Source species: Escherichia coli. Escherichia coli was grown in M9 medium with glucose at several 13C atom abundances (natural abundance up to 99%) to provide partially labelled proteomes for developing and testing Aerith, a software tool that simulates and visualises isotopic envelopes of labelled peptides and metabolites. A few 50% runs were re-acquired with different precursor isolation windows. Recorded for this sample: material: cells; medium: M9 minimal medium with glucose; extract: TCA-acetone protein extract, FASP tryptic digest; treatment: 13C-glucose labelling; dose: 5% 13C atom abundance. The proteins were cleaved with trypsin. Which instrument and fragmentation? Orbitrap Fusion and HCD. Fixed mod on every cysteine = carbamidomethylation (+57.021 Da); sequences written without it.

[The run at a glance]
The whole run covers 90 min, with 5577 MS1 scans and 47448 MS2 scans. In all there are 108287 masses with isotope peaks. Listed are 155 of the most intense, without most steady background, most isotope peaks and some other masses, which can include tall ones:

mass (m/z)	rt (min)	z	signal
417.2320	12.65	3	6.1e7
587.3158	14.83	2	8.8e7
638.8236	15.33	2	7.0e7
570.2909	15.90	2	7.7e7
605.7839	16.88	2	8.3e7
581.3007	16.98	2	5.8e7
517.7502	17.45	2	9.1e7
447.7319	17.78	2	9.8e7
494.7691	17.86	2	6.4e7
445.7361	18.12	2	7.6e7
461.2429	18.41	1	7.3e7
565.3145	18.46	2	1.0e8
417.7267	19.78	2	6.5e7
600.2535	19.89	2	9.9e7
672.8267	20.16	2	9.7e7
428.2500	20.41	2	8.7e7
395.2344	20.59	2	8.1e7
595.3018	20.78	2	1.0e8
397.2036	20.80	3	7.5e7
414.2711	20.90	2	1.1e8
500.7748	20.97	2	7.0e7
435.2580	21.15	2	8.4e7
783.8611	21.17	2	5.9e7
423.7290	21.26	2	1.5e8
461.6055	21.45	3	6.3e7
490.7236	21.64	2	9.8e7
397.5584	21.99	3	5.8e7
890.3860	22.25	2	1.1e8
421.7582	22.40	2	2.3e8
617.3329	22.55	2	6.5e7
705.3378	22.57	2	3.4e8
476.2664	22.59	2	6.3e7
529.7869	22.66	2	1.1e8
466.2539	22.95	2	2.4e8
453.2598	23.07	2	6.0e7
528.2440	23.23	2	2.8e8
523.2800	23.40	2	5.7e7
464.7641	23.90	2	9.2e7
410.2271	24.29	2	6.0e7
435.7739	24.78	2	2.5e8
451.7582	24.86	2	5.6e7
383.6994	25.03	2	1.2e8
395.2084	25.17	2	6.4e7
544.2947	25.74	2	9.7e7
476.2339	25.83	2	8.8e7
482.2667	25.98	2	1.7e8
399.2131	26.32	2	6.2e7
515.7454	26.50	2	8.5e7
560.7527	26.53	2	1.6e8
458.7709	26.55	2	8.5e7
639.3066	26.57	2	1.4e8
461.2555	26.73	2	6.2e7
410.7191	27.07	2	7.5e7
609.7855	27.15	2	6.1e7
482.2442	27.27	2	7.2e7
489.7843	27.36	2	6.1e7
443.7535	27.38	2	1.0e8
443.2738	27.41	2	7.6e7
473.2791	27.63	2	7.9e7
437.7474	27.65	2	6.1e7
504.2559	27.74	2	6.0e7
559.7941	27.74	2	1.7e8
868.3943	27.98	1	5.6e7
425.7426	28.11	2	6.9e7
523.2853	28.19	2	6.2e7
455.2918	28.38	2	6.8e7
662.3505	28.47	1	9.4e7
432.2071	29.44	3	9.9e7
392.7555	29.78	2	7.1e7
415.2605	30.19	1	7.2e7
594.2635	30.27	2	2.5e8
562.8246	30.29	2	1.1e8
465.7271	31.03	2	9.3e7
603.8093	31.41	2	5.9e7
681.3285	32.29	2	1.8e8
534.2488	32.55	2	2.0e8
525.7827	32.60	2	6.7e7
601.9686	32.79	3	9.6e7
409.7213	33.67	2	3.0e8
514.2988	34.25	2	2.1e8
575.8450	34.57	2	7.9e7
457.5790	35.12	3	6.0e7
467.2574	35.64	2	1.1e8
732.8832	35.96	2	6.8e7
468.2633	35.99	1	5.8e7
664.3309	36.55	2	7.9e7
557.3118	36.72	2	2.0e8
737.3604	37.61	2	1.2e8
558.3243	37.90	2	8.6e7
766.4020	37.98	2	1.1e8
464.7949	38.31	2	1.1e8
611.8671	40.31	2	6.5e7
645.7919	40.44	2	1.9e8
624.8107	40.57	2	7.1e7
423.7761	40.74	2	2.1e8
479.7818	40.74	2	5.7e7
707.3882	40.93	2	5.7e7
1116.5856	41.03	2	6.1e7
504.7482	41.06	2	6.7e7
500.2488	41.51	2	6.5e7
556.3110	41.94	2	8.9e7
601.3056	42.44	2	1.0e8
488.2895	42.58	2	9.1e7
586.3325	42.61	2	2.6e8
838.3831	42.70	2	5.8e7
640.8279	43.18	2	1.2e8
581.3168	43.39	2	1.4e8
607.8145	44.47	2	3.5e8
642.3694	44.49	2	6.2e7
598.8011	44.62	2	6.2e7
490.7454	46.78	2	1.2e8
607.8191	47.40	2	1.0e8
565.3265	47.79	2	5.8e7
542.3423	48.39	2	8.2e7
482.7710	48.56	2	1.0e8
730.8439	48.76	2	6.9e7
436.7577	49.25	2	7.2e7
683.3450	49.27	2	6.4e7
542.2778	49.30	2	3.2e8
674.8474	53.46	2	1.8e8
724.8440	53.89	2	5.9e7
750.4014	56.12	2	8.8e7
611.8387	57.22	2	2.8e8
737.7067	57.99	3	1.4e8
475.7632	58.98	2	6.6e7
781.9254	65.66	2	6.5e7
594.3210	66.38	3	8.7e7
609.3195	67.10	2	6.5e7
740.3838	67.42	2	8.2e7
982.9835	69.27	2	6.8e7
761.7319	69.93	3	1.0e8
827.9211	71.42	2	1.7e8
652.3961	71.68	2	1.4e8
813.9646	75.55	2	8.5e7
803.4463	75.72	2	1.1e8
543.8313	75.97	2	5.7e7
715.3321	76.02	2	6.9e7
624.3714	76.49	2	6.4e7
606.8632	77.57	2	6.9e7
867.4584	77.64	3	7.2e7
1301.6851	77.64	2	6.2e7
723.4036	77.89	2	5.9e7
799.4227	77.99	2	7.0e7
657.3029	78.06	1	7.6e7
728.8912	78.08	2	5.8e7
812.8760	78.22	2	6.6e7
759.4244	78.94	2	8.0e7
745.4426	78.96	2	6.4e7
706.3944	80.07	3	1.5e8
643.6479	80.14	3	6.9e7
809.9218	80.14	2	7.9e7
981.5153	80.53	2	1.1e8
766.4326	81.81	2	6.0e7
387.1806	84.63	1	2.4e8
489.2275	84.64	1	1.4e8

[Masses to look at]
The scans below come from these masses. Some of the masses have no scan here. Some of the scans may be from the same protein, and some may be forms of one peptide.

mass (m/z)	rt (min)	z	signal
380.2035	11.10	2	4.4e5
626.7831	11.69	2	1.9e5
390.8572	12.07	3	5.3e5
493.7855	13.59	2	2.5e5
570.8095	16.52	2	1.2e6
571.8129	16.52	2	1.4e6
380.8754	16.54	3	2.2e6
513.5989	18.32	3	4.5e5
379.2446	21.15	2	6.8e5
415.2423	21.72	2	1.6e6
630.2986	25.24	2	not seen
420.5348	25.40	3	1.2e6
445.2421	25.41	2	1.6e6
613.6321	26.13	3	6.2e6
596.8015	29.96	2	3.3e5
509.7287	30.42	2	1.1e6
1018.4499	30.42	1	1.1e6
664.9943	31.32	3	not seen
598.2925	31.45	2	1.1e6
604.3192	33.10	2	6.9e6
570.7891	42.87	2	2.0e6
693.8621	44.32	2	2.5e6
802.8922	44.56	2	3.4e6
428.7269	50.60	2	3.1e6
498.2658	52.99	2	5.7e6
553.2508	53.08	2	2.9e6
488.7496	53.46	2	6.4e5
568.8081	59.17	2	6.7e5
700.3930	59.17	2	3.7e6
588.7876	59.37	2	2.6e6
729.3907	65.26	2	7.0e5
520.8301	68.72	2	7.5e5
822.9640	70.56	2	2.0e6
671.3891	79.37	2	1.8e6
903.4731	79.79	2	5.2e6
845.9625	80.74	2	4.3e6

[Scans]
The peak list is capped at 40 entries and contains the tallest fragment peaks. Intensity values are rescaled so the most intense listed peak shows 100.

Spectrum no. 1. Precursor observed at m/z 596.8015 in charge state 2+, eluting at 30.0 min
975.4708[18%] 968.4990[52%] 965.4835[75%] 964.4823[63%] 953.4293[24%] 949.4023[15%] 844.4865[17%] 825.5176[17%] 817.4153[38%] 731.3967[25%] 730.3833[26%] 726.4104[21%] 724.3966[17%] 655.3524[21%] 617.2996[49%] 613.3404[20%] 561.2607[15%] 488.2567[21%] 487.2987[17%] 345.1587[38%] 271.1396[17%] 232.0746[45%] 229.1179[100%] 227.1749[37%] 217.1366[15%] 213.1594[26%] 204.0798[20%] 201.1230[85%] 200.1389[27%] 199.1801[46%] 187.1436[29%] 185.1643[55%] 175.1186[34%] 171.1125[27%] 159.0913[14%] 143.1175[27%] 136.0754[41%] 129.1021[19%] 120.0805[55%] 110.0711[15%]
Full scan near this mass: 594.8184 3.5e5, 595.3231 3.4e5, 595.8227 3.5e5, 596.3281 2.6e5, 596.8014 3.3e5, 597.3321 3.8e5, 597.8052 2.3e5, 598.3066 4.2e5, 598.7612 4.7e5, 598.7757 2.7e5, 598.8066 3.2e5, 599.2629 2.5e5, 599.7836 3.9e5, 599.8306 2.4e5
Annotated peaks: imm F (120.08), y1 (175.12), a2 (201.12), b2 (229.12), y4 (488.26), y5 (617.30), y6 (730.38), y7 (817.42), y8 (964.48), y8 13C (965.48)
Proposed peptide: VEFSIEQGQR
Confidence in the match: very strong
Lower-ranked matches: none
From: Cold shock-like protein CspG (cspG, P0A980)

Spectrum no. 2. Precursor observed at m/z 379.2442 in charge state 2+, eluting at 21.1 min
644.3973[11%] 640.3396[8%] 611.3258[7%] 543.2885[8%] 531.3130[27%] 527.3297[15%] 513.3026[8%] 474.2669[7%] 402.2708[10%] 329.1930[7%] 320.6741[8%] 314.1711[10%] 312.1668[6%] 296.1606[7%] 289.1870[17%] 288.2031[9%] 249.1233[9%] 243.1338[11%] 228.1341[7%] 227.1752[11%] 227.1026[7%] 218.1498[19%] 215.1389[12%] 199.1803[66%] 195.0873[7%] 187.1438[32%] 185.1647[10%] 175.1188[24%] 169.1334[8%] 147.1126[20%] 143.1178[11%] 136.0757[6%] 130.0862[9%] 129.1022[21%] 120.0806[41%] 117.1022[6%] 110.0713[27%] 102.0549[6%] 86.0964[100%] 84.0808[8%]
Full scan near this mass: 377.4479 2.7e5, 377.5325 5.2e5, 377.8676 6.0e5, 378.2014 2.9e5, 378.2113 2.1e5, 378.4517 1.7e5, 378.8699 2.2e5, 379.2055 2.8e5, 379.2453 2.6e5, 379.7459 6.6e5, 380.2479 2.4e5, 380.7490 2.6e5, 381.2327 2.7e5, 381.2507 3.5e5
Annotated peaks: imm K-NH3 (84.08), imm L/I (86.10), a1 (102.05), y1-H2O (129.10), y1-NH3 (130.09), y1 (147.11), a2 (215.14), b2 (243.13), y4 (402.27)
Proposed peptide: ELIAAIK
Confidence in the match: very weak
Lower-ranked matches: none
From: Partial replication protein P for prophage CP-933H (Z0313, A0A7Z2IS70), if the peptide is right

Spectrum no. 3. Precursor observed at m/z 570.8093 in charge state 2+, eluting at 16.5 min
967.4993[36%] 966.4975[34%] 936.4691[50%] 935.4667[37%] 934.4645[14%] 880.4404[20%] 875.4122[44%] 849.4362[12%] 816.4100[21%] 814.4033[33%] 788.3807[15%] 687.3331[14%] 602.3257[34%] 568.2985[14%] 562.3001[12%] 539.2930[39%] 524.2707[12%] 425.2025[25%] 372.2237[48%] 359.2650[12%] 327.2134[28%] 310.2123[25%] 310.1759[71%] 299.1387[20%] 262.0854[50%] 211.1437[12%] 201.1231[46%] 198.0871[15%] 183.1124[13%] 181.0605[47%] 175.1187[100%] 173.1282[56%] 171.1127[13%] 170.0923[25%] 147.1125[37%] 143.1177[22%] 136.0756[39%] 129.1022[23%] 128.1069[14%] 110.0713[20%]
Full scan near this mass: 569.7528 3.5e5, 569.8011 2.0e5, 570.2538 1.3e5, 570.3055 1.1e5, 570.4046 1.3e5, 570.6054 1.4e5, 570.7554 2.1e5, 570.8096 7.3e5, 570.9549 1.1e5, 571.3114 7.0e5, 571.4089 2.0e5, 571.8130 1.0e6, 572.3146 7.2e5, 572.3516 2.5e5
Annotated peaks: a2 (143.12), b2 (171.11), y1 (175.12), b3 (327.21), b5 (539.29), p-NH3++ (562.30), y5 (602.33), y7 (814.40), b9 (966.50), b9 13C (967.50)
Proposed peptide: GIRPDQALDR
Confidence in the match: strong
Lower-ranked matches: none
From: Protein tas (tas, P0A9T4)

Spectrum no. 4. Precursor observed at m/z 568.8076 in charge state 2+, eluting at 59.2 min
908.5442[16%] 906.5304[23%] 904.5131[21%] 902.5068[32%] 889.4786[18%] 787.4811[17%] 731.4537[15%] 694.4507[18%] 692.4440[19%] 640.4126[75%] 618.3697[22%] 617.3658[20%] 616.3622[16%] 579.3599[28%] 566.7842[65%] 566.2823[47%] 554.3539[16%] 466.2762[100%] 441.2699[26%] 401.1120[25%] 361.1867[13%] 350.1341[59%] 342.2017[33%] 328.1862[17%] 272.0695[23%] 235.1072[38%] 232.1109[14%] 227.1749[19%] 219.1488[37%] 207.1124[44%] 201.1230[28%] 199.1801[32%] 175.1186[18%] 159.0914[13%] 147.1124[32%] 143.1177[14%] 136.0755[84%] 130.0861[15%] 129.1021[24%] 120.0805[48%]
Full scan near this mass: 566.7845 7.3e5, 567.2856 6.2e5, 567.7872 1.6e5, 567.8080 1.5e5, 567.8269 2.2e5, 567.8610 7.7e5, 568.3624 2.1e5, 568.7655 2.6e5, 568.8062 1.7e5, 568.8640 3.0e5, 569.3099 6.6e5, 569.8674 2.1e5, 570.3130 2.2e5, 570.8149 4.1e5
Annotated peaks: imm F (120.08), imm Y (136.08), y1 (175.12), a2 (207.11), b2 (235.11), b3 (350.13), y6 (640.41), y7 (787.48), y8 (902.51)
Proposed peptide: YADFPAALIR
Confidence in the match: strong
Lower-ranked matches: none
From: Homoserine O-succinyltransferase (metAS, Q8X610)

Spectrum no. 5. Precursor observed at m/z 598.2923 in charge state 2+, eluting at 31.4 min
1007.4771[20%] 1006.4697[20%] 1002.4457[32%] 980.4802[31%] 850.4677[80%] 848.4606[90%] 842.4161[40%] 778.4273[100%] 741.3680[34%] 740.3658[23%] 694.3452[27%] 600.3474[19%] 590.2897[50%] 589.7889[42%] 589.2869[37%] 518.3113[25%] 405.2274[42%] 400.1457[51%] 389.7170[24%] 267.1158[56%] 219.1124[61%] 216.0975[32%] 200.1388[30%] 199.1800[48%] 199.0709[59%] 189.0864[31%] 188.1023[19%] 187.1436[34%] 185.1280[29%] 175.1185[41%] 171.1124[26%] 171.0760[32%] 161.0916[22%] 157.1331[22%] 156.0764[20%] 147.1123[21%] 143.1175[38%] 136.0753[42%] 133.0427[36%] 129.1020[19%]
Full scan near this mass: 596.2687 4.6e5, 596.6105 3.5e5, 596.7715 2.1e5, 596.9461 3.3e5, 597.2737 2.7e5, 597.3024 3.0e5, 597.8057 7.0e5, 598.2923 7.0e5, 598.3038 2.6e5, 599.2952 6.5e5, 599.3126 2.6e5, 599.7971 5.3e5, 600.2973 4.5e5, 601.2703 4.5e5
Annotated peaks: imm Y (136.08), y1 (175.12), a2 (188.10), b2-NH3 (199.07), b2 (216.10), y6++ (389.72), b4-H2O (400.15), y3 (405.23), y4 (518.31), p-H2O++ (589.29), p-H2O++ 13C (589.79), p-H2O++ 13C2 (590.29), y6 (778.43), y8 (980.48)
Proposed peptide: QSSDPYIMVR
Confidence in the match: very strong
Lower-ranked matches: none
From: Intermembrane phospholipid transport system lipoprotein MlaA (mlaA, P76506)

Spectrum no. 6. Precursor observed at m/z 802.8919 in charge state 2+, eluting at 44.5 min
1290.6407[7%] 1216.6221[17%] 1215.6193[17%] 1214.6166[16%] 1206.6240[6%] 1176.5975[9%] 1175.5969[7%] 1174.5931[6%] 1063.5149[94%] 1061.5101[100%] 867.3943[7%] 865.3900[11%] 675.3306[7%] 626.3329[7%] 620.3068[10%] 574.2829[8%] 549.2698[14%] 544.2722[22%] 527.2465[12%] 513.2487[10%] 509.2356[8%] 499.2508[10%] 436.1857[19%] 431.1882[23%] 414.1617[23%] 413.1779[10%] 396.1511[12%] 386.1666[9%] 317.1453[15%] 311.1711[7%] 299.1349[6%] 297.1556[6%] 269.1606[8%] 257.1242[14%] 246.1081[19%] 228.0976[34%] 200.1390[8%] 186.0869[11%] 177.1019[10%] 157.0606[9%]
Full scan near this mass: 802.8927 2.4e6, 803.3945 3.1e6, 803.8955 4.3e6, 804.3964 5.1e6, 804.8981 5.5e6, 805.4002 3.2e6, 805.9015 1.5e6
Annotated peaks: b2-H2O (157.06), internal-AN (186.09), b3-H2O (228.10), b3 (246.11), internal-AAN (257.12), b4-H2O (299.13), internal-PVN (311.17), b4 (317.15), b5-H2O (413.18), b5-NH3 (414.16), b5 (431.19), y3 (436.19), internal-PVNMA (513.25), b6-NH3 (527.25), b6 (544.27), y4 (549.27), y5 (620.31), internal-PVNMAL (626.33), y7 (865.39), y9 (1061.51), y10 (1174.59), y10 13C (1175.60), y10 13C2 (1176.60)
Proposed peptide: SSAANIPVNMALCEK
Confidence in the match: very strong
Lower-ranked matches: none
From: Serine/threonine transporter SstT (sstT, P0AGE5)

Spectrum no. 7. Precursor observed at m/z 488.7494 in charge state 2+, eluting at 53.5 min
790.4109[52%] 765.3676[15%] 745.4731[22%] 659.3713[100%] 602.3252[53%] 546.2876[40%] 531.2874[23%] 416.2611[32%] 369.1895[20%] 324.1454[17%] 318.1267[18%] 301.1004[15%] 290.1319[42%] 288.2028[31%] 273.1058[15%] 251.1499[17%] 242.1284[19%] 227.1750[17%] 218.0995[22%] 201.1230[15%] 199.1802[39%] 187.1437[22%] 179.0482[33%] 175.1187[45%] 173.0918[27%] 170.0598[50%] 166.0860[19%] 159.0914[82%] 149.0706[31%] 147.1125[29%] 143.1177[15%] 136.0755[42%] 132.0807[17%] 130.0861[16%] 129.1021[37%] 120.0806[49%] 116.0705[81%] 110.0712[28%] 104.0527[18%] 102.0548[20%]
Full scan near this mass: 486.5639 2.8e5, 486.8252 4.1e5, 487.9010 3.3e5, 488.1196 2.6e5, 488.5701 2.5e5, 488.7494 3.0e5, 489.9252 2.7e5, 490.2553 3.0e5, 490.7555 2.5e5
Annotated peaks: imm E (102.05), imm M (104.05), imm W (159.09), y1 (175.12), y2 (288.20), a2 (290.13), b2 (318.13), y4 (546.29), y5 (659.37), y6 (790.41)
Proposed peptide: WMIEELR
Confidence in the match: strong
Lower-ranked matches: none
From: ATP-dependent RNA helicase HrpA (hrpA, P43329)

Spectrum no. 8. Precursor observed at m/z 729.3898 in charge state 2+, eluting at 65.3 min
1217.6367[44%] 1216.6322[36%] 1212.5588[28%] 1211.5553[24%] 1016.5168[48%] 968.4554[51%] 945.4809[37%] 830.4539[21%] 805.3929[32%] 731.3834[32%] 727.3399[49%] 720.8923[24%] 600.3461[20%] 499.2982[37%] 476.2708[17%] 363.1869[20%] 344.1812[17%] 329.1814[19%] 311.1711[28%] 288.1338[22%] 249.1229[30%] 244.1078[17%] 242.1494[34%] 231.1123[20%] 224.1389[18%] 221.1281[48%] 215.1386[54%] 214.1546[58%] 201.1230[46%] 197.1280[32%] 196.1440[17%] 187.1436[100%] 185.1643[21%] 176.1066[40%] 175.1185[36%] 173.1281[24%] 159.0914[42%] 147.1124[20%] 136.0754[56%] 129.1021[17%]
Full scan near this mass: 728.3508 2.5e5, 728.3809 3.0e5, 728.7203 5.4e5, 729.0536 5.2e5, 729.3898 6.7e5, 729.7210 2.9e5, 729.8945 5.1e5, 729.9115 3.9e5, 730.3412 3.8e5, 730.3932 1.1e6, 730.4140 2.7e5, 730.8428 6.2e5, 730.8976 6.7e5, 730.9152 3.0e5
Annotated peaks: y1 (175.12), a2 (214.15), b2-H2O (224.14), b2 (242.15), b3-H2O (311.17), b3 (329.18), y5 (499.30), y6 (600.35), y7 (731.38), y8 (830.45), y9 (945.48), y10 (1016.52), y12 (1216.63), y12 13C (1217.64)
Proposed peptide: QLSIADVMTPGGIR
Confidence in the match: very strong
Lower-ranked matches: none
From: Arabinose 5-phosphate isomerase KdsD (kdsD, Q8X9J0)
Another precursor seems to contribute: FTGWYDVDLSEK (2+), giving y1 (147.11), b2 (249.12), y3 (363.19), y4 (476.27), y7 (805.39), y8 (968.46), y10 (1211.56)

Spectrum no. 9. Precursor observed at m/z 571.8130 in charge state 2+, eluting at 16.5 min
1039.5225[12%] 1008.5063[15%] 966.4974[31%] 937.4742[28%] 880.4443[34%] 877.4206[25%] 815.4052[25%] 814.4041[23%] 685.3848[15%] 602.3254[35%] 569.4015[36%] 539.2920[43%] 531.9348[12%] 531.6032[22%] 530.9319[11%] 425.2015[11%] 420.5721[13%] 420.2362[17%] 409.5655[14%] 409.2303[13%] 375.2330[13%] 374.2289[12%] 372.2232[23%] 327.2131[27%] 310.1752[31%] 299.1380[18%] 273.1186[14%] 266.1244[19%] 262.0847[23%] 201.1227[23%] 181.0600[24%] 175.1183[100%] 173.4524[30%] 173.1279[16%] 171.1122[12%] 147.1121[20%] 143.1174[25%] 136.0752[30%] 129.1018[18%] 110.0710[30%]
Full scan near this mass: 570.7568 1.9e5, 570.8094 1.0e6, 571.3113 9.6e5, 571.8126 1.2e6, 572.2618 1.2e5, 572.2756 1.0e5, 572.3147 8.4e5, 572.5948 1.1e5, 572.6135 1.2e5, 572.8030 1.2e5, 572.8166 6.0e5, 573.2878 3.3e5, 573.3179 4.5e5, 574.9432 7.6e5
Annotated peaks: a2 (143.12), b2 (171.11), y1 (175.12), y2-NH3 (273.12), b3 (327.21), b5 (539.29), y5 (602.33), y7 (814.40), y7 13C (815.41), b9 (966.50)
Proposed peptide: GIRPDQALDR as its M+2 isotope
Confidence in the match: moderate
Lower-ranked matches: none
From: Protein tas (tas, P0A9T4), if the peptide is right

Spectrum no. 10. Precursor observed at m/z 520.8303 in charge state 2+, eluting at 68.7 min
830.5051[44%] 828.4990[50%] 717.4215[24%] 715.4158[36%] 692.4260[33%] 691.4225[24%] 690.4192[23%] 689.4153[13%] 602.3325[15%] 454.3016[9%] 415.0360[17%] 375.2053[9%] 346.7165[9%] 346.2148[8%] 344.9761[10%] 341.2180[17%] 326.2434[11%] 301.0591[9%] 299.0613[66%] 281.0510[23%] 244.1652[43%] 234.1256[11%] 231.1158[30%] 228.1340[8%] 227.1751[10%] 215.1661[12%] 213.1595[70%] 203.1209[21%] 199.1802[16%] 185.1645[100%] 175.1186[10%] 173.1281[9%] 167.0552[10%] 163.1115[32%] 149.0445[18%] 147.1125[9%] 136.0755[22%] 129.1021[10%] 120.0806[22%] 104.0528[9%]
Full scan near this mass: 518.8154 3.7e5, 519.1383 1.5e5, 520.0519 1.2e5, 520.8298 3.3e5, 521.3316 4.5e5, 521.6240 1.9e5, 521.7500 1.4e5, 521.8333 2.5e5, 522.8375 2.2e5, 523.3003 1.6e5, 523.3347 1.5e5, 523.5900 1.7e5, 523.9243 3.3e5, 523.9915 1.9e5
Annotated peaks: imm M (104.05), y1-H2O (129.10), y1 (147.11), a2 (185.16), b2 (213.16), y2 (244.17), b3 (326.24), internal-ILN (341.22), y3 (375.21), internal-LILN (454.30), y5 (602.33), y6 (715.42), y7 (828.50)
Proposed peptide: VLILNLMPK
Confidence in the match: very strong
Lower-ranked matches: none
From: Homoserine O-succinyltransferase (metAS, Q8X610)

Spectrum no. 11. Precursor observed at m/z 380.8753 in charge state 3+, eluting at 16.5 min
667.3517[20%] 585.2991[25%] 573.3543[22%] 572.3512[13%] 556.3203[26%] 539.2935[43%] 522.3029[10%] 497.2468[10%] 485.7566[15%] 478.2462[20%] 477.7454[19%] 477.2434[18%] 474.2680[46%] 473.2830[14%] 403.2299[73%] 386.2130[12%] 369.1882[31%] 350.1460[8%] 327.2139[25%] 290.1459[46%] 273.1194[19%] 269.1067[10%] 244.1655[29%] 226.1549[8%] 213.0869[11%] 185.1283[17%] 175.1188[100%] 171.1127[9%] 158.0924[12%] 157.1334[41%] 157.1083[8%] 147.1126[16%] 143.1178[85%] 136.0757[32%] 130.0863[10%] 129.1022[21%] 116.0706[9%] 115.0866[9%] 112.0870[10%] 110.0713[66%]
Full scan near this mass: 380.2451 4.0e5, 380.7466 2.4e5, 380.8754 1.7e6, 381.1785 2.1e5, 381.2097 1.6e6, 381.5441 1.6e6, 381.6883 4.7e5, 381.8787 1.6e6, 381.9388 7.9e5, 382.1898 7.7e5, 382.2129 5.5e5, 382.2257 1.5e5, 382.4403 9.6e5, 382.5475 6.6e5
Same neutral mass as scan 3, in a different charge state and at about the same time. The peaks in common include scan 3's b2, b3, b5 and y1.
Annotated peaks: imm R-NH3 (112.09), a2 (143.12), y1-H2O (157.11), internal-AL-CO (157.13), y1-NH3 (158.09), b2 (171.11), y1 (175.12), internal-AL (185.13), internal-PD (213.09), y2-NH3 (273.12), y2 (290.15), b3 (327.21), internal-RPD (369.19), y3 (403.23), y4 (474.27), y8-NH3++ (477.24), y8-NH3++ 13C (477.75), y8-NH3++ 13C2 (478.25), y8++ (485.76), internal-RPDQ (497.25), b5 (539.29), y5-NH3 (585.30), b6 (667.35)
Proposed peptide: GIRPDQALDR
Confidence in the match: very strong
Lower-ranked matches: none
From: Protein tas (tas, P0A9T4)

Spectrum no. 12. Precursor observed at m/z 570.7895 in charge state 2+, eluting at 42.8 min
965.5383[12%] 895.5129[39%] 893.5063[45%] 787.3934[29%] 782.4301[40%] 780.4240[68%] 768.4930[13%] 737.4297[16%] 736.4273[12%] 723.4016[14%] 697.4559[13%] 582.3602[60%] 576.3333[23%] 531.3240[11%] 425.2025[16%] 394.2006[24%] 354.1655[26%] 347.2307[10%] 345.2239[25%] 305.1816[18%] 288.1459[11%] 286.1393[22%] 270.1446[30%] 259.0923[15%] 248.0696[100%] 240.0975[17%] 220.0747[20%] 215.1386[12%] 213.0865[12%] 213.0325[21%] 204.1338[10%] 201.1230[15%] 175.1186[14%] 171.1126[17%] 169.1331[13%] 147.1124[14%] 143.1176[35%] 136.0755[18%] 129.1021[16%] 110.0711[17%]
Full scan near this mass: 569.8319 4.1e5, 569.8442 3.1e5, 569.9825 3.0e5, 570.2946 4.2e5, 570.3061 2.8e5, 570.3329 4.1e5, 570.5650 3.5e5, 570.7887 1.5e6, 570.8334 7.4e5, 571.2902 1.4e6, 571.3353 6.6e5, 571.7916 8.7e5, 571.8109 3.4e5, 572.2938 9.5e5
Annotated peaks: y1-H2O (129.10), y1 (147.11), y2 (204.13), a2 (220.07), b2 (248.07), y3 (305.18), y6 (576.33), y7 (723.40), y8 (780.42), y9 (893.51)
Proposed peptide: SCLGFGTLTGK
Confidence in the match: very strong
Lower-ranked matches: none
From: Protein tas (tas, P0A9T4)

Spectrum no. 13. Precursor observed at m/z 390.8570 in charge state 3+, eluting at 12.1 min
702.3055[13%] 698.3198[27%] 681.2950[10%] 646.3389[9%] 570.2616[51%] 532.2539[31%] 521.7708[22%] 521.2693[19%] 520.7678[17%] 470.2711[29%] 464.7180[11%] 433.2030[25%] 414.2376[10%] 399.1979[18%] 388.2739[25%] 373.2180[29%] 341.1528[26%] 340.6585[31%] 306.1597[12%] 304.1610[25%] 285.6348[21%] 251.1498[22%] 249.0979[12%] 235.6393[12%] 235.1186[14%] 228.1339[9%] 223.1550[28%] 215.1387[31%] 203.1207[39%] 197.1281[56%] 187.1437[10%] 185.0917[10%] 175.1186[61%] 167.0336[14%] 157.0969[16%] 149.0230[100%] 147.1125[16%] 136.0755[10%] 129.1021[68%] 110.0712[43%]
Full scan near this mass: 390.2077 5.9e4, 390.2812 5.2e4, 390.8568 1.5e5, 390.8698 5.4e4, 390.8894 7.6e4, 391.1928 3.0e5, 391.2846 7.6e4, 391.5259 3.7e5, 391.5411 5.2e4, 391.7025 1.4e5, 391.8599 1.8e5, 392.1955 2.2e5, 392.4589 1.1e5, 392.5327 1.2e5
Annotated peaks: imm H (110.07), y1 (175.12), a2 (215.14), y4++ (285.63), y2 (304.16), y5-H2O++ (340.66), y5-NH3++ (341.15), y6++ (399.20), y3 (433.20), y7++ (464.72), y4 (570.26), y5-NH3 (681.30), y5 (698.32)
Proposed peptide: ELMVQHEER
Confidence in the match: very strong
Lower-ranked matches: none
From: Cytochrome bd-I ubiquinol oxidase subunit 1 (cydA, P0ABJ9)

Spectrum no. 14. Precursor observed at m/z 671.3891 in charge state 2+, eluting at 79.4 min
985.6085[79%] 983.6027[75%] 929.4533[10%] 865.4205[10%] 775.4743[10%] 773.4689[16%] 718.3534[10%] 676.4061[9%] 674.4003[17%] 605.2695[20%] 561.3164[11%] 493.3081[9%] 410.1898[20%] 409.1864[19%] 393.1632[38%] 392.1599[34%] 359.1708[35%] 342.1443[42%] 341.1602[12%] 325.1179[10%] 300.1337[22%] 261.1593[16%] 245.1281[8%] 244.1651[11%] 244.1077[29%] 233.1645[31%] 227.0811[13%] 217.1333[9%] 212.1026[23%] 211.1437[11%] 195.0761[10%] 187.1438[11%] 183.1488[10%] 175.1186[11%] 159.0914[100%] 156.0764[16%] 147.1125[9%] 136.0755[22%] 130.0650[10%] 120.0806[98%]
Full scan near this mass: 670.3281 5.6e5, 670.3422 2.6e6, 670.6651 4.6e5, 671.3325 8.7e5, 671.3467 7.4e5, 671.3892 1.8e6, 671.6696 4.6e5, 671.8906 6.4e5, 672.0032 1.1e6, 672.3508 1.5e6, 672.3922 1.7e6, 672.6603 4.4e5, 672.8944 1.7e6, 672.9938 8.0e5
Annotated peaks: imm F (120.08), y1 (175.12), b2-NH3 (195.08), b2 (212.10), b3-H2O (341.16), b3-NH3 (342.14), b3 (359.17), y4 (561.32), y5 (674.40), y6 (773.47), y8 (983.60)
Proposed peptide: NPFPLVLLCLR
Confidence in the match: very strong
Lower-ranked matches: none
From: Serine/threonine transporter SstT (sstT, P0AGE5)

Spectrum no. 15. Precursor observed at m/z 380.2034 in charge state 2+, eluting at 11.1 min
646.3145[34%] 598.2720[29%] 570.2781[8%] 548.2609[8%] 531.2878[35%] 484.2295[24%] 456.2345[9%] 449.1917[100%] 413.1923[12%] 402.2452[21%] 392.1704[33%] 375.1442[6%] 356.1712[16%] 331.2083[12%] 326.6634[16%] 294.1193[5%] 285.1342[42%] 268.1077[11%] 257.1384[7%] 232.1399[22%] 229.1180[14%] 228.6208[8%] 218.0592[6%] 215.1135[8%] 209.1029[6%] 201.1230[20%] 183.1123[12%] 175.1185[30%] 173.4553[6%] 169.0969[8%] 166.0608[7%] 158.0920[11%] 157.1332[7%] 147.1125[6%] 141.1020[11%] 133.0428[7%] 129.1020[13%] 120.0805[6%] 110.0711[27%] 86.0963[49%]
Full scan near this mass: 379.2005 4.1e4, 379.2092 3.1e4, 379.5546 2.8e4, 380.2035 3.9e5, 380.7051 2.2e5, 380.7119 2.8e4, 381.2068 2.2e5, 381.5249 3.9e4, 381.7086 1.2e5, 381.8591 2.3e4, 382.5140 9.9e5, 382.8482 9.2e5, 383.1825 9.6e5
Annotated peaks: imm L/I (86.10), y1-NH3 (158.09), y1 (175.12), a2 (201.12), b2 (229.12), y3 (331.21), y4 (402.25), y5 (531.29), y6 (646.31)
Proposed peptide: LDEAGVR
Confidence in the match: very strong
Lower-ranked matches: none
From: Succinate--CoA ligase [ADP-forming] subunit alpha (sucD, P0AGF1)

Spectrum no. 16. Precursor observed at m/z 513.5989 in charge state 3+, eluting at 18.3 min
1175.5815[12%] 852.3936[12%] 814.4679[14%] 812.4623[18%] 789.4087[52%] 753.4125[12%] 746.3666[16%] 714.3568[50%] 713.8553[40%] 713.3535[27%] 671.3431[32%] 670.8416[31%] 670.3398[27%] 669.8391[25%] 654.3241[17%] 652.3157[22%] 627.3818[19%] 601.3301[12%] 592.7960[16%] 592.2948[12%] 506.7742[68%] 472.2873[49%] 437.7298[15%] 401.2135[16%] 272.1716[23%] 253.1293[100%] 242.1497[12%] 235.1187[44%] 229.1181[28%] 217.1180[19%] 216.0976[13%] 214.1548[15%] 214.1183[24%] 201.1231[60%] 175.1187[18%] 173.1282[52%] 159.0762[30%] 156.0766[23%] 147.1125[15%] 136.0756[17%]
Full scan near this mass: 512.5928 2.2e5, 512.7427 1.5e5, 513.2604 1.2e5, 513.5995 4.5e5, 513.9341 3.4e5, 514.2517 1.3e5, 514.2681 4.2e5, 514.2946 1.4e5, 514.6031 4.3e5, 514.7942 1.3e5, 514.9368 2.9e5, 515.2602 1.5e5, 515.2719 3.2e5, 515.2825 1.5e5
Annotated peaks: imm Y (136.08), y1 (156.08), a2 (173.13), b2 (201.12), y2-H2O (235.12), y2 (253.13), y11++ (669.84), y11++ 13C (670.34), y11++ 13C2 (670.84), y11++ 13C3 (671.34), y12++ (713.35), y12++ 13C (713.86), y12++ 13C2 (714.36), y6 (753.41)
Proposed peptide: LSGVYEHHILHPH
Confidence in the match: moderate
Lower-ranked matches: none
From: Homoserine O-succinyltransferase (metAS, Q8X610), if the peptide is right

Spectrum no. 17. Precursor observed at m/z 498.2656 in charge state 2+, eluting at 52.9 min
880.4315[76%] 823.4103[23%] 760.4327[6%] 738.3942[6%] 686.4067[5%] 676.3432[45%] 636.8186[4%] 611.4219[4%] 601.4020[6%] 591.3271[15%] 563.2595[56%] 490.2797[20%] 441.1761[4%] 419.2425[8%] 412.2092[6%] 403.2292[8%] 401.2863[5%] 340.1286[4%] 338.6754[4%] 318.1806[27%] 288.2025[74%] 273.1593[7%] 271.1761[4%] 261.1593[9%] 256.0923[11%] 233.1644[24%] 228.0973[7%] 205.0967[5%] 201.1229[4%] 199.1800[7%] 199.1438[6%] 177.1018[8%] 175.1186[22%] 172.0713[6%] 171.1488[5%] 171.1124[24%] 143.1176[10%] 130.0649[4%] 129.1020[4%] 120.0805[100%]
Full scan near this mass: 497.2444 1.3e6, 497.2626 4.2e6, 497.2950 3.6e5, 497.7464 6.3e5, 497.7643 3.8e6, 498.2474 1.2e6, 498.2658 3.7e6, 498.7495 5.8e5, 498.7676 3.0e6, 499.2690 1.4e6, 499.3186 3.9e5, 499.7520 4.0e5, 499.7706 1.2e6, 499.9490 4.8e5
Annotated peaks: no assignments
Proposed peptide: none found
A peptide near this m/z would explain some peaks: IGFLCDIR (2+), giving b2 (171.11), y1 (175.12), y2 (288.20), b3 (318.18), y3 (403.23), y4 (563.26), y5 (676.34), y6 (823.41), y7 (880.43)

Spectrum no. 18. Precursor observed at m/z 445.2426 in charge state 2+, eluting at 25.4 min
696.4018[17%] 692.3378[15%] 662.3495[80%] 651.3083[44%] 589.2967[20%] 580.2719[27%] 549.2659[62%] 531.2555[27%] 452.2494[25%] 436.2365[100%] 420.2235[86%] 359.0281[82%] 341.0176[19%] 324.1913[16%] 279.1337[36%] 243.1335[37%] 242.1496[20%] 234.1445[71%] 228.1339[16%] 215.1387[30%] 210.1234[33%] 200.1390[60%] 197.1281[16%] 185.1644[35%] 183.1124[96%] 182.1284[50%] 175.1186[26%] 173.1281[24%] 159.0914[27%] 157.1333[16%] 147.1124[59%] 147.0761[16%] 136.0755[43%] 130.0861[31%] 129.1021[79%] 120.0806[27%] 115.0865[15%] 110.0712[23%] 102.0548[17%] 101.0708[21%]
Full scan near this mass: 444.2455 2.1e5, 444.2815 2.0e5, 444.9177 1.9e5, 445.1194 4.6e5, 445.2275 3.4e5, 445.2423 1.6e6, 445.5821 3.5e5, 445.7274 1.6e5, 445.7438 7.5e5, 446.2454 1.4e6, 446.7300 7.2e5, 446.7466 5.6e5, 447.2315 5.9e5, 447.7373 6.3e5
Annotated peaks: a1 (101.07), imm E (102.05), y1-H2O (129.10), y1-NH3 (130.09), y1 (147.11), imm W (159.09), a2 (200.14), b2-H2O (210.12), internal-LE-CO (215.14), b2 (228.13), y2 (234.14), internal-LE (243.13), b3-NH3 (324.19), y3 (420.22), p-H2O++ (436.24), b4-H2O (452.25), y4-H2O (531.26), y4 (549.27), y5 (662.35)
Proposed peptide: QVLEWSK
Confidence in the match: very strong
Lower-ranked matches: none
From: Homoserine O-succinyltransferase (metAS, Q8X610)

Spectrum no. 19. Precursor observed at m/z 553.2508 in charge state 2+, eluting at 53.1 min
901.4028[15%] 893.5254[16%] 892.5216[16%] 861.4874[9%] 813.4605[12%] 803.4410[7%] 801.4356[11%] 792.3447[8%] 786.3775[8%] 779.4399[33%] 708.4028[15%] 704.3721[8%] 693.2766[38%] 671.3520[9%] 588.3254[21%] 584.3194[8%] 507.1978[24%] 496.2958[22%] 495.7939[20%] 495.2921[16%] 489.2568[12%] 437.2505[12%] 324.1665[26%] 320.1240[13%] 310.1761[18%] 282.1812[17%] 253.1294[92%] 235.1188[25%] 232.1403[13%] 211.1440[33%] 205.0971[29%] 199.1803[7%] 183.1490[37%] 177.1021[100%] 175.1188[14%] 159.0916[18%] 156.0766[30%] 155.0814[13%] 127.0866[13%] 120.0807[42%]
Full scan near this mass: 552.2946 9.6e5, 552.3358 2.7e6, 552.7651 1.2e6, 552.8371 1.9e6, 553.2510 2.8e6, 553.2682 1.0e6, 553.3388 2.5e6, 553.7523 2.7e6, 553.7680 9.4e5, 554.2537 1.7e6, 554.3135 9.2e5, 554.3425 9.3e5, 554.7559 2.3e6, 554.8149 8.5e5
Annotated peaks: imm F (120.08), y1 (156.08), a2 (177.10), b2 (205.10), y2-H2O (235.12), y2 (253.13), internal-LAP (282.18), b3 (320.12), y3 (324.17), y4 (437.25), y5 (584.32), y6 (671.35), y7 (786.38), y8 (901.40)
Proposed peptide: GFDDSFLAPH
Confidence in the match: very strong
Lower-ranked matches: none
From: Homoserine O-succinyltransferase (metAS, Q8X610)

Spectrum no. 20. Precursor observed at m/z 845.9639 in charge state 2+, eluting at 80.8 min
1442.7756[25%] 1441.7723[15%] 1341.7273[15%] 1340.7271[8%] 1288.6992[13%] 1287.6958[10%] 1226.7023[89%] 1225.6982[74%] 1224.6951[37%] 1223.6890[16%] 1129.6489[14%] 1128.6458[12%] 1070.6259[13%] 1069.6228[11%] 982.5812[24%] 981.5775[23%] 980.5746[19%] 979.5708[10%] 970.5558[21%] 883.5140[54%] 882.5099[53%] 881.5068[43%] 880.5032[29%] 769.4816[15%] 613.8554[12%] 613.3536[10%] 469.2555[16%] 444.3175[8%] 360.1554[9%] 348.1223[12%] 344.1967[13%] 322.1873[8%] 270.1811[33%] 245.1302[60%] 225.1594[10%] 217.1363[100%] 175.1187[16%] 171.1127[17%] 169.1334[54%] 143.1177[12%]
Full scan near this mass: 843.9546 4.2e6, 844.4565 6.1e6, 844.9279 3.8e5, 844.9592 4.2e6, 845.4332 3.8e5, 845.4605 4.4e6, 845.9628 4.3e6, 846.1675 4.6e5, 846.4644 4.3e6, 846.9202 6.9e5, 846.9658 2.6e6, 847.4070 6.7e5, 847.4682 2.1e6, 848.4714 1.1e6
Annotated peaks: a2 (143.12), b2 (171.11), b3 (270.18), y4 (444.32), y7 (769.48), y9 (970.56), y10 (1069.62), y10 13C (1070.63), y12 (1287.70), y12 13C (1288.70)
Proposed peptide: GLVMSMVSNPIDALLK as its M+3 isotope
Confidence in the match: very strong
Lower-ranked matches: none
From: Serine/threonine transporter SstT (sstT, P0AGE5)

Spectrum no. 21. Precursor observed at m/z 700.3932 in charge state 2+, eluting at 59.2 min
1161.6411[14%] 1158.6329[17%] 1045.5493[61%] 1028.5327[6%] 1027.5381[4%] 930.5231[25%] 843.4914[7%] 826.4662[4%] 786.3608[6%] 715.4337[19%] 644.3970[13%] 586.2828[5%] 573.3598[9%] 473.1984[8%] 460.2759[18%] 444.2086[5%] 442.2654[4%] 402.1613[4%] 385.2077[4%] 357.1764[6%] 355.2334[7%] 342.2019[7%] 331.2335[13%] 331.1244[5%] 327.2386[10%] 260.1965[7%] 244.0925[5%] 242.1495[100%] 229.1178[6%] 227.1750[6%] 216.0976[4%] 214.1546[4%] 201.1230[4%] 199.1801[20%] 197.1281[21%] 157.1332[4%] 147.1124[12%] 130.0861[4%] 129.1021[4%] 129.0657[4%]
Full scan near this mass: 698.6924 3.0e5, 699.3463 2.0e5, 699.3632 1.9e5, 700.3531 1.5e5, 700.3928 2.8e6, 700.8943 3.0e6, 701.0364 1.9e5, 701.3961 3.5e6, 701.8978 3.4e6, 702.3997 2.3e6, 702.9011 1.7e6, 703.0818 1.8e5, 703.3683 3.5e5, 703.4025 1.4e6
Annotated peaks: b2 (129.07), y1-H2O (129.10), y1-NH3 (130.09), y1 (147.11), internal-LI-CO (199.18), internal-ID-CO (201.12), a3 (214.15), internal-SQ (216.10), internal-LI (227.18), internal-ID (229.12), b3 (242.15), y2 (260.20), a4 (327.24), internal-DSQ (331.12), y3 (331.23), internal-LID (342.20), b4 (355.23), internal-AAIE (385.21), internal-DSQA (402.16), y4-H2O (442.27), internal-IDSQ (444.21), y4 (460.28), y5 (573.36), y6 (644.40), y7 (715.43), y8-NH3 (826.47), y8 (843.49), y9 (930.52), y10-H2O (1027.54), y10-NH3 (1028.53), y10 (1045.55), y11 (1158.63)
Proposed peptide: GALIDSQAAIEALK
Confidence in the match: very strong
Lower-ranked matches: none
From: D-lactate dehydrogenase (ldhA, P52643)

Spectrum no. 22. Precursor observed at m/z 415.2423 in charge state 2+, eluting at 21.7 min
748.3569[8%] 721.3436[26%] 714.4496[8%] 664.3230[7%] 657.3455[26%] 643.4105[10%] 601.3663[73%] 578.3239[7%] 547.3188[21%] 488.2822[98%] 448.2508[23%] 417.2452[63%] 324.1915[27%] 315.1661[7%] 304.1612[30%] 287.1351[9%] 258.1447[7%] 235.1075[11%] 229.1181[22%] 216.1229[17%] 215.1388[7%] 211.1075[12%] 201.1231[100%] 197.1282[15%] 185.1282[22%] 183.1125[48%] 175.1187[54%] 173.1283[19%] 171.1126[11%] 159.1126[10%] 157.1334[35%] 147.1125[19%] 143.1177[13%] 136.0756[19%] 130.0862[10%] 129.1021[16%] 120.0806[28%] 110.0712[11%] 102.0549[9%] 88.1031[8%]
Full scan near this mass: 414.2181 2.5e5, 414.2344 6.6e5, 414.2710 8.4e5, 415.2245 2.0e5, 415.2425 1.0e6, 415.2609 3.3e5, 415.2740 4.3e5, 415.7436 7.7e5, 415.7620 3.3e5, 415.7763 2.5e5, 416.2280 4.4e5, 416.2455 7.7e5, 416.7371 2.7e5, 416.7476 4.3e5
Annotated peaks: a1 (102.05), internal-LA-CO (157.13), y1 (175.12), internal-LA (185.13), a2 (201.12), b2-H2O (211.11), b2 (229.12), y2-NH3 (287.14), y2 (304.16), b3-H2O (324.19), y3 (417.25), y4 (488.28), y5 (601.37)
Proposed peptide: EVLAIER
Confidence in the match: very strong
Lower-ranked matches: none
From: Arabinose 5-phosphate isomerase KdsD (kdsD, Q8X9J0)

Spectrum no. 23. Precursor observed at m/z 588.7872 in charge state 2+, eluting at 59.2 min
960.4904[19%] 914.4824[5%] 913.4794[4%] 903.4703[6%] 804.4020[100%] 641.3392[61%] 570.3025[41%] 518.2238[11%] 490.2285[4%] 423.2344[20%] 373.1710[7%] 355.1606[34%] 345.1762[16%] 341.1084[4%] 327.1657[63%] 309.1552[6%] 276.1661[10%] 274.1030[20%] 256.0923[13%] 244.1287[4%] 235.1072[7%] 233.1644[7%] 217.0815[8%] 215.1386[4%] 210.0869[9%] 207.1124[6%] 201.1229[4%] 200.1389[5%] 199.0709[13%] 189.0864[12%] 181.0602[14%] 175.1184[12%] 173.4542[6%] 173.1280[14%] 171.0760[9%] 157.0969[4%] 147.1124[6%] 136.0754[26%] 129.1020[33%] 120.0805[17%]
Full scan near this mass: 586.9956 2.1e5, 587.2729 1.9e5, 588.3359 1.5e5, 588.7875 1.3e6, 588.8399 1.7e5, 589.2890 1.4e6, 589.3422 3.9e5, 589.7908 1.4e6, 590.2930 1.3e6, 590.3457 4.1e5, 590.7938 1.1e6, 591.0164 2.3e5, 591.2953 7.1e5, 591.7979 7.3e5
Annotated peaks: imm F (120.08), internal-GV-CO (129.10), imm Y (136.08), internal-GV (157.10), y1 (175.12), a2 (189.09), b2-H2O (199.07), internal-YA-CO (207.11), b2 (217.08), internal-YA (235.11), internal-SGV (244.13), b3-H2O (256.09), b3 (274.10), y2 (276.17), a4 (345.18), b4-H2O (355.16), b4 (373.17), y3 (423.23), b5-H2O (518.22), y4 (570.30), y5 (641.34), y6 (804.40), y7 (903.47), y8 (960.49)
Proposed peptide: ESGVYAFFTR
Confidence in the match: very strong
Lower-ranked matches: none
From: Serine/threonine transporter SstT (sstT, P0AGE5)

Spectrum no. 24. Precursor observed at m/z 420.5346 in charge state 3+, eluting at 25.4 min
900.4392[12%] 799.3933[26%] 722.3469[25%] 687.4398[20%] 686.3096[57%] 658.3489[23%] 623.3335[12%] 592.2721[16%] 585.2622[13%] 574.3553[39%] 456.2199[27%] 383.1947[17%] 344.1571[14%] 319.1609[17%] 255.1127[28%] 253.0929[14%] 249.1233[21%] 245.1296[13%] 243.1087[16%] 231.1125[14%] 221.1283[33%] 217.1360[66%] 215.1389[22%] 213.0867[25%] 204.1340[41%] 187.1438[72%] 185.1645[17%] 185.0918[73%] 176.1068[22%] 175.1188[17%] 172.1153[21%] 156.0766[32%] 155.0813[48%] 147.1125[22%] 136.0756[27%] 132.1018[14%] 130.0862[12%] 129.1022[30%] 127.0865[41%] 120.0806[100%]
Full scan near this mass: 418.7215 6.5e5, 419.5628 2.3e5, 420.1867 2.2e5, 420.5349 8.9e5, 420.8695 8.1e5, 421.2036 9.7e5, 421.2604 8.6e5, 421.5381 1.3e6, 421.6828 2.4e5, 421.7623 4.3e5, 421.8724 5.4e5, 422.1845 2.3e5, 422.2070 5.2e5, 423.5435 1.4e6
Annotated peaks: imm F (120.08), y1-H2O (129.10), y1-NH3 (130.09), y1 (147.11), a2 (185.09), y2 (204.13), b2 (213.09), y3 (319.16), y4 (456.22), y5 (585.26), y6 (686.31), y7 (799.39), y8 (900.44)
Proposed peptide: DPFTLTEHDGK
Confidence in the match: very strong
Lower-ranked matches: none
From: Acetylornithine deacetylase (argE, Q8X742)

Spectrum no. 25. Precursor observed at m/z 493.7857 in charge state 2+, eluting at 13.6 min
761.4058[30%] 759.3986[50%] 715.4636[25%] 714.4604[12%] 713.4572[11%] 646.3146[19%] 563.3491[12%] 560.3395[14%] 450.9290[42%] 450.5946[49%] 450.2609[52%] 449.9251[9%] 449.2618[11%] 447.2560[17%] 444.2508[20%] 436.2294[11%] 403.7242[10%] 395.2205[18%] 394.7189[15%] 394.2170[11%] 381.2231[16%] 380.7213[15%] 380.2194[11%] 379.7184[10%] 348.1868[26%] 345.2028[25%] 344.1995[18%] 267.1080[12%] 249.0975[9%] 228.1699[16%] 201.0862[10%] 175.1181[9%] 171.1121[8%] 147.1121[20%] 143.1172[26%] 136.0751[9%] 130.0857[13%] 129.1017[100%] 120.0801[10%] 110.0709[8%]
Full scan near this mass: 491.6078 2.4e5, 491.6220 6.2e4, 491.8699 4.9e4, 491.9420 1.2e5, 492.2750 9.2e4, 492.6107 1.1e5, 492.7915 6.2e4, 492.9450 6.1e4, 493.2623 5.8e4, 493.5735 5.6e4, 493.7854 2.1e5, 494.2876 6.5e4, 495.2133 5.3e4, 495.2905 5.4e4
Annotated peaks: y1 (175.12), b2 (228.17), b7-H2O++ (348.19), y8++ (444.25), y6 (646.31), y7 (759.40)
Proposed peptide: VKLDEAGVR
Confidence in the match: very strong
Lower-ranked matches: none
From: Succinate--CoA ligase [ADP-forming] subunit alpha (sucD, P0AGF1)

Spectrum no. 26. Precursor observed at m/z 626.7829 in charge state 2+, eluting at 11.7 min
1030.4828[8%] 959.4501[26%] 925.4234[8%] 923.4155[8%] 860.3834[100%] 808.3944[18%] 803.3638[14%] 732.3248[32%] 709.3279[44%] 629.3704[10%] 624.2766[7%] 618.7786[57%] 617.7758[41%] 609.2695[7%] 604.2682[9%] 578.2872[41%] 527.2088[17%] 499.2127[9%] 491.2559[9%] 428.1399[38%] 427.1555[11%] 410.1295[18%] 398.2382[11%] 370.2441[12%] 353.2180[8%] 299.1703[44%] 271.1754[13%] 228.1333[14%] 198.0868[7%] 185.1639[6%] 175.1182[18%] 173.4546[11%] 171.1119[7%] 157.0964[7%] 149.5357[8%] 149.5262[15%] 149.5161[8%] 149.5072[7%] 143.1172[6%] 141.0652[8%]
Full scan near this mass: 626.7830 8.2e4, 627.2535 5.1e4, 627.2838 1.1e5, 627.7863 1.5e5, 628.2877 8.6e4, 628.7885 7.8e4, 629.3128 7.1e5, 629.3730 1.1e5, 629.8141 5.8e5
Annotated peaks: y1 (175.12), b5-H2O (427.16), b5-NH3 (428.14), y4 (491.26), b6-NH3 (527.21), y5 (578.29), p-H2O++ (617.78), y6 (709.33), y7 (808.39), y8 (923.42)
Proposed peptide: QGGSDVMSNTTR
Confidence in the match: very strong
Lower-ranked matches: none
From: Putative acyl-CoA dehydrogenase AidB (aidB, P33224)

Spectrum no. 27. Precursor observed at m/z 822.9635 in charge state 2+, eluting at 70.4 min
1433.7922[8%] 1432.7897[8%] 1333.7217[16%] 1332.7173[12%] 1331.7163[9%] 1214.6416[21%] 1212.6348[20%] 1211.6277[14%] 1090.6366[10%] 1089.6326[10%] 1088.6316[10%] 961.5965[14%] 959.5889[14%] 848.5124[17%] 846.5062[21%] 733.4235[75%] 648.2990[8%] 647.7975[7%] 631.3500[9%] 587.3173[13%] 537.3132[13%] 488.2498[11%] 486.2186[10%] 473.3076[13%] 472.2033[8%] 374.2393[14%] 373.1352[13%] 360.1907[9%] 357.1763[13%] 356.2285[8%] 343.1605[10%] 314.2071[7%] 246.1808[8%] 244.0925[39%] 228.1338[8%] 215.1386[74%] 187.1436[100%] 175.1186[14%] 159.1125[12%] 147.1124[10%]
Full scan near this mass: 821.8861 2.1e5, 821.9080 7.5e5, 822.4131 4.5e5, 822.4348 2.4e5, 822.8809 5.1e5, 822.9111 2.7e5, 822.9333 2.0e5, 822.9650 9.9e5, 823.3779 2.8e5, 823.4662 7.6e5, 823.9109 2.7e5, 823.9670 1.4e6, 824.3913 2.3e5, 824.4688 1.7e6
Annotated peaks: y1 (147.11), a2 (187.14), b2 (215.14), internal-VQ (228.13), internal-DQ (244.09), y2 (246.18), b3 (314.21), internal-VDQ (343.16), y3-H2O (356.23), internal-PYV (360.19), internal-DQE (373.14), y3 (374.24), internal-VDQE (472.20), y4 (473.31), internal-DQEL (486.22), internal-PYVQ (488.25), internal-PYVQV (587.32), y6 (733.42), y7 (846.51), y8 (959.59), y9 (1088.63), y9 13C (1089.63), y9 13C2 (1090.64), y11 (1331.72), y11 13C (1332.72), y11 13C2 (1333.72)
Proposed peptide: TIVDQELLPYVQVK
Confidence in the match: very strong
Lower-ranked matches: none
From: Intermembrane phospholipid transport system binding protein MlaC (mlaC, P0ADV7)

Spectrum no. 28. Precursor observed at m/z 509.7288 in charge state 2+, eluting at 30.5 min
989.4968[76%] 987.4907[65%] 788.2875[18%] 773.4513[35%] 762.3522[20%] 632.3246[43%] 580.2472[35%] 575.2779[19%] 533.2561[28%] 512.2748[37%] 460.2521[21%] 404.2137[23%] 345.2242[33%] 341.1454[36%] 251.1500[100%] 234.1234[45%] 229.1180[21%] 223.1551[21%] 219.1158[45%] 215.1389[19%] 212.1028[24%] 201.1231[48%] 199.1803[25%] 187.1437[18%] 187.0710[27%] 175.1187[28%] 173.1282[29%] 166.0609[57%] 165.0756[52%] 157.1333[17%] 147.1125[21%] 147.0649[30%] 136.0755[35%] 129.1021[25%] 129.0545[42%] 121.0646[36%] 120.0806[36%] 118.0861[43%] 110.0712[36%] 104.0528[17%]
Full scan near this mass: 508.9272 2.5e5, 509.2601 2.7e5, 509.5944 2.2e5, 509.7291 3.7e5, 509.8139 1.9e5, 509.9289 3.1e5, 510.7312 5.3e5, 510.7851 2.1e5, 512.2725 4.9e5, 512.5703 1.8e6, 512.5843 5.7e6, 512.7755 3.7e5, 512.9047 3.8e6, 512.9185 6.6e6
Annotated peaks: y1 (118.09), b2 (187.07), b7 (788.29)
Proposed peptide: GETCPNELV
Confidence in the match: strong
Lower-ranked matches: none
From: D-lactate dehydrogenase (ldhA, P52643)

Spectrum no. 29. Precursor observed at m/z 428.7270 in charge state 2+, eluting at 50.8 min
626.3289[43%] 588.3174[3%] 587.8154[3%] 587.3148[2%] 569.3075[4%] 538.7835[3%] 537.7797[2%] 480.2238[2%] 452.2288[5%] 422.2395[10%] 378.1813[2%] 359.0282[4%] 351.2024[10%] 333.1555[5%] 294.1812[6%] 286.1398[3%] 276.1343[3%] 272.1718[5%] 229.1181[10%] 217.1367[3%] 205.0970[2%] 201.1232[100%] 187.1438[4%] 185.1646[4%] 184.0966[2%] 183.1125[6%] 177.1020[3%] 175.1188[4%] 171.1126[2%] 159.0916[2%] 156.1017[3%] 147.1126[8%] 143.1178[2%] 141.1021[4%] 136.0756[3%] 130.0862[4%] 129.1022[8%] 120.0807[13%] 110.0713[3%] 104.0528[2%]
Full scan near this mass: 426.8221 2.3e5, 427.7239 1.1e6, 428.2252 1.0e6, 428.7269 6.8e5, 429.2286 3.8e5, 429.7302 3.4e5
Annotated peaks: no assignments
Proposed peptide: no peptide assigned
A peptide near this m/z would explain some peaks: DLGFAGFK (2+), giving y1 (147.11), b2 (229.12), b3 (286.14), y2 (294.18), y3 (351.20), y4 (422.24), y5 (569.31), y6 (626.33)

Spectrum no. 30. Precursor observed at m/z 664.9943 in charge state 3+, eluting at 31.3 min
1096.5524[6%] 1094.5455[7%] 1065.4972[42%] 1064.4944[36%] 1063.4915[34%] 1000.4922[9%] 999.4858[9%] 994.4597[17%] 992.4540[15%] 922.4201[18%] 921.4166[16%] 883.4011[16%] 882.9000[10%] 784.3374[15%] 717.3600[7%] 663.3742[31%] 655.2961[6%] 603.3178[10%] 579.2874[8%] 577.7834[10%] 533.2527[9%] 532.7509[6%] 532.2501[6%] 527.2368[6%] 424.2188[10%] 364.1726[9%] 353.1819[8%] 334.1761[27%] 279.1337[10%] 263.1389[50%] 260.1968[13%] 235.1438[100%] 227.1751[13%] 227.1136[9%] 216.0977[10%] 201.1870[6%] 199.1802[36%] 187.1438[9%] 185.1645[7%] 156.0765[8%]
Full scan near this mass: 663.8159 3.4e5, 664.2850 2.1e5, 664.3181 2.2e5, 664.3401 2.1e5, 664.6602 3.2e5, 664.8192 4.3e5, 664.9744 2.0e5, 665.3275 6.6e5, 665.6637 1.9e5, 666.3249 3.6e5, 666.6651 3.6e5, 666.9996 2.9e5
Annotated peaks: no assignments
Proposed peptide: no reliable match

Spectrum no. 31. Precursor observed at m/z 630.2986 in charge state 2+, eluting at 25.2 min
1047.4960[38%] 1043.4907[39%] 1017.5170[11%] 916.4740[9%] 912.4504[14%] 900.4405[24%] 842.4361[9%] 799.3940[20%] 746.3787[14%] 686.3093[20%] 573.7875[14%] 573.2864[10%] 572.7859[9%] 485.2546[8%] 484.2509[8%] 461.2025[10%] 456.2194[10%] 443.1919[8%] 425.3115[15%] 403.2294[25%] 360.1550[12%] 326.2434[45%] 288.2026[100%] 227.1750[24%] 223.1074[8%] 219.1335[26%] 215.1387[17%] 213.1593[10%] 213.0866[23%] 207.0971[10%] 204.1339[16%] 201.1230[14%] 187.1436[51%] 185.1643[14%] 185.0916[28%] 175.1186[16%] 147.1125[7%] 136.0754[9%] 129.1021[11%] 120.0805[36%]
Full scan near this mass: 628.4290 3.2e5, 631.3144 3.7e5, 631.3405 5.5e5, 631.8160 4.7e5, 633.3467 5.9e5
The same neutral mass as scan 24, in a different charge state and at about the same time. Recurring here: scan 24's b2, y1, y2, y4, y6, y7 and y8.
Annotated peaks: imm F (120.08), y1-H2O (129.10), y1 (147.11), a2 (185.09), y2 (204.13), b2 (213.09), b3 (360.16), b4-H2O (443.19), y4 (456.22), b4 (461.20), y10++ (572.79), y10++ 13C (573.29), y10++ 13C2 (573.79), y6 (686.31), y7 (799.39), y8 (900.44)
Proposed peptide: DPFTLTEHDGK
Confidence in the match: very strong
Lower-ranked matches: none
From: Acetylornithine deacetylase (argE, Q8X742)

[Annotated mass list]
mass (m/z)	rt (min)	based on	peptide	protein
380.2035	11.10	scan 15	LDEAGVR	sucD
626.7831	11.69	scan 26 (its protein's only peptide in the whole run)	QGGSDVMSNTTR	aidB (rests on one peptide)
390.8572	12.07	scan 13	ELMVQHEER	cydA
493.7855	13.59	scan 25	VKLDEAGVR	sucD
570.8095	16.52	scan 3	GIRPDQALDR	tas
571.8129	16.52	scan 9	GIRPDQALDR as its M+2 isotope (uncertain)	tas, if the peptide is right
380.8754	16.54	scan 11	GIRPDQALDR	tas
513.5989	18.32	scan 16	LSGVYEHHILHPH (uncertain)	metAS, if the peptide is right
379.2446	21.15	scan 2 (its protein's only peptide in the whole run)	ELIAAIK (only a guess)	Partial replication protein P for prophage CP-933H (A0A7Z2IS70), if the peptide is right (rests on one peptide)
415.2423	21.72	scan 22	EVLAIER	kdsD
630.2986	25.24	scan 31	DPFTLTEHDGK	argE
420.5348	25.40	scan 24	DPFTLTEHDGK	argE
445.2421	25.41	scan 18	QVLEWSK	metAS
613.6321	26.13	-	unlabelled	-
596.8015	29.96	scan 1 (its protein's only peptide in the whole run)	VEFSIEQGQR	cspG (rests on one peptide)
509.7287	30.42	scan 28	GETCPNELV	ldhA
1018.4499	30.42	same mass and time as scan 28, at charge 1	GETCPNELV	ldhA
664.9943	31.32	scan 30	unlabelled	-
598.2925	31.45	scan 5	QSSDPYIMVR	mlaA
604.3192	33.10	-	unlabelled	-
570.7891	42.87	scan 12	SCLGFGTLTGK	tas
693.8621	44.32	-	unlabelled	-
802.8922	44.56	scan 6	SSAANIPVNMALCEK	sstT
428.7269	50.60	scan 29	unlabelled	-
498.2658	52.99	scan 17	unlabelled	-
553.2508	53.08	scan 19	GFDDSFLAPH	metAS
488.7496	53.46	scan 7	WMIEELR	hrpA
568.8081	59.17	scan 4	YADFPAALIR	metAS
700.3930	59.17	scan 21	GALIDSQAAIEALK	ldhA
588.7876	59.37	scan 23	ESGVYAFFTR	sstT
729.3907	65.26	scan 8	QLSIADVMTPGGIR	kdsD
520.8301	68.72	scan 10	VLILNLMPK	metAS
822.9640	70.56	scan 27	TIVDQELLPYVQVK	mlaC
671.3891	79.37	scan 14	NPFPLVLLCLR	sstT
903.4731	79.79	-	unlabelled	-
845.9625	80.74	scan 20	GLVMSMVSNPIDALLK as its M+3 isotope	sstT

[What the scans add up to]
- Scans 3, 11 and 12: 2 peptides of Protein tas (tas, P0A9T4). These scans cover residues 98-107 and 234-244 of its 346 residues. Scan 9 may belong here too.
- Scans 4, 10, 18 and 19: 4 peptides of Homoserine O-succinyltransferase (metAS, Q8X610). These scans cover residues 38-46, 126-132, 182-191 and 194-203 of its 309 residues. Scan 16 may belong here too.
- Scans 6, 14, 20 and 23: 4 peptides of Serine/threonine transporter SstT (sstT, P0AGE5). These scans cover residues 131-146 and 245-280 of its 414 residues.
- Scans 8 and 22: 2 peptides of Arabinose 5-phosphate isomerase KdsD (kdsD, Q8X9J0). These scans cover residues 18-24 and 270-283 of its 328 residues.
- Scans 15 and 25: 2 peptides of Succinate--CoA ligase [ADP-forming] subunit alpha (sucD, P0AGF1). These scans cover residues 110-118 of its 289 residues.
- Scans 21 and 28: 2 peptides of D-lactate dehydrogenase (ldhA, P52643). These scans cover residues 235-248 and 321-329 of its 329 residues.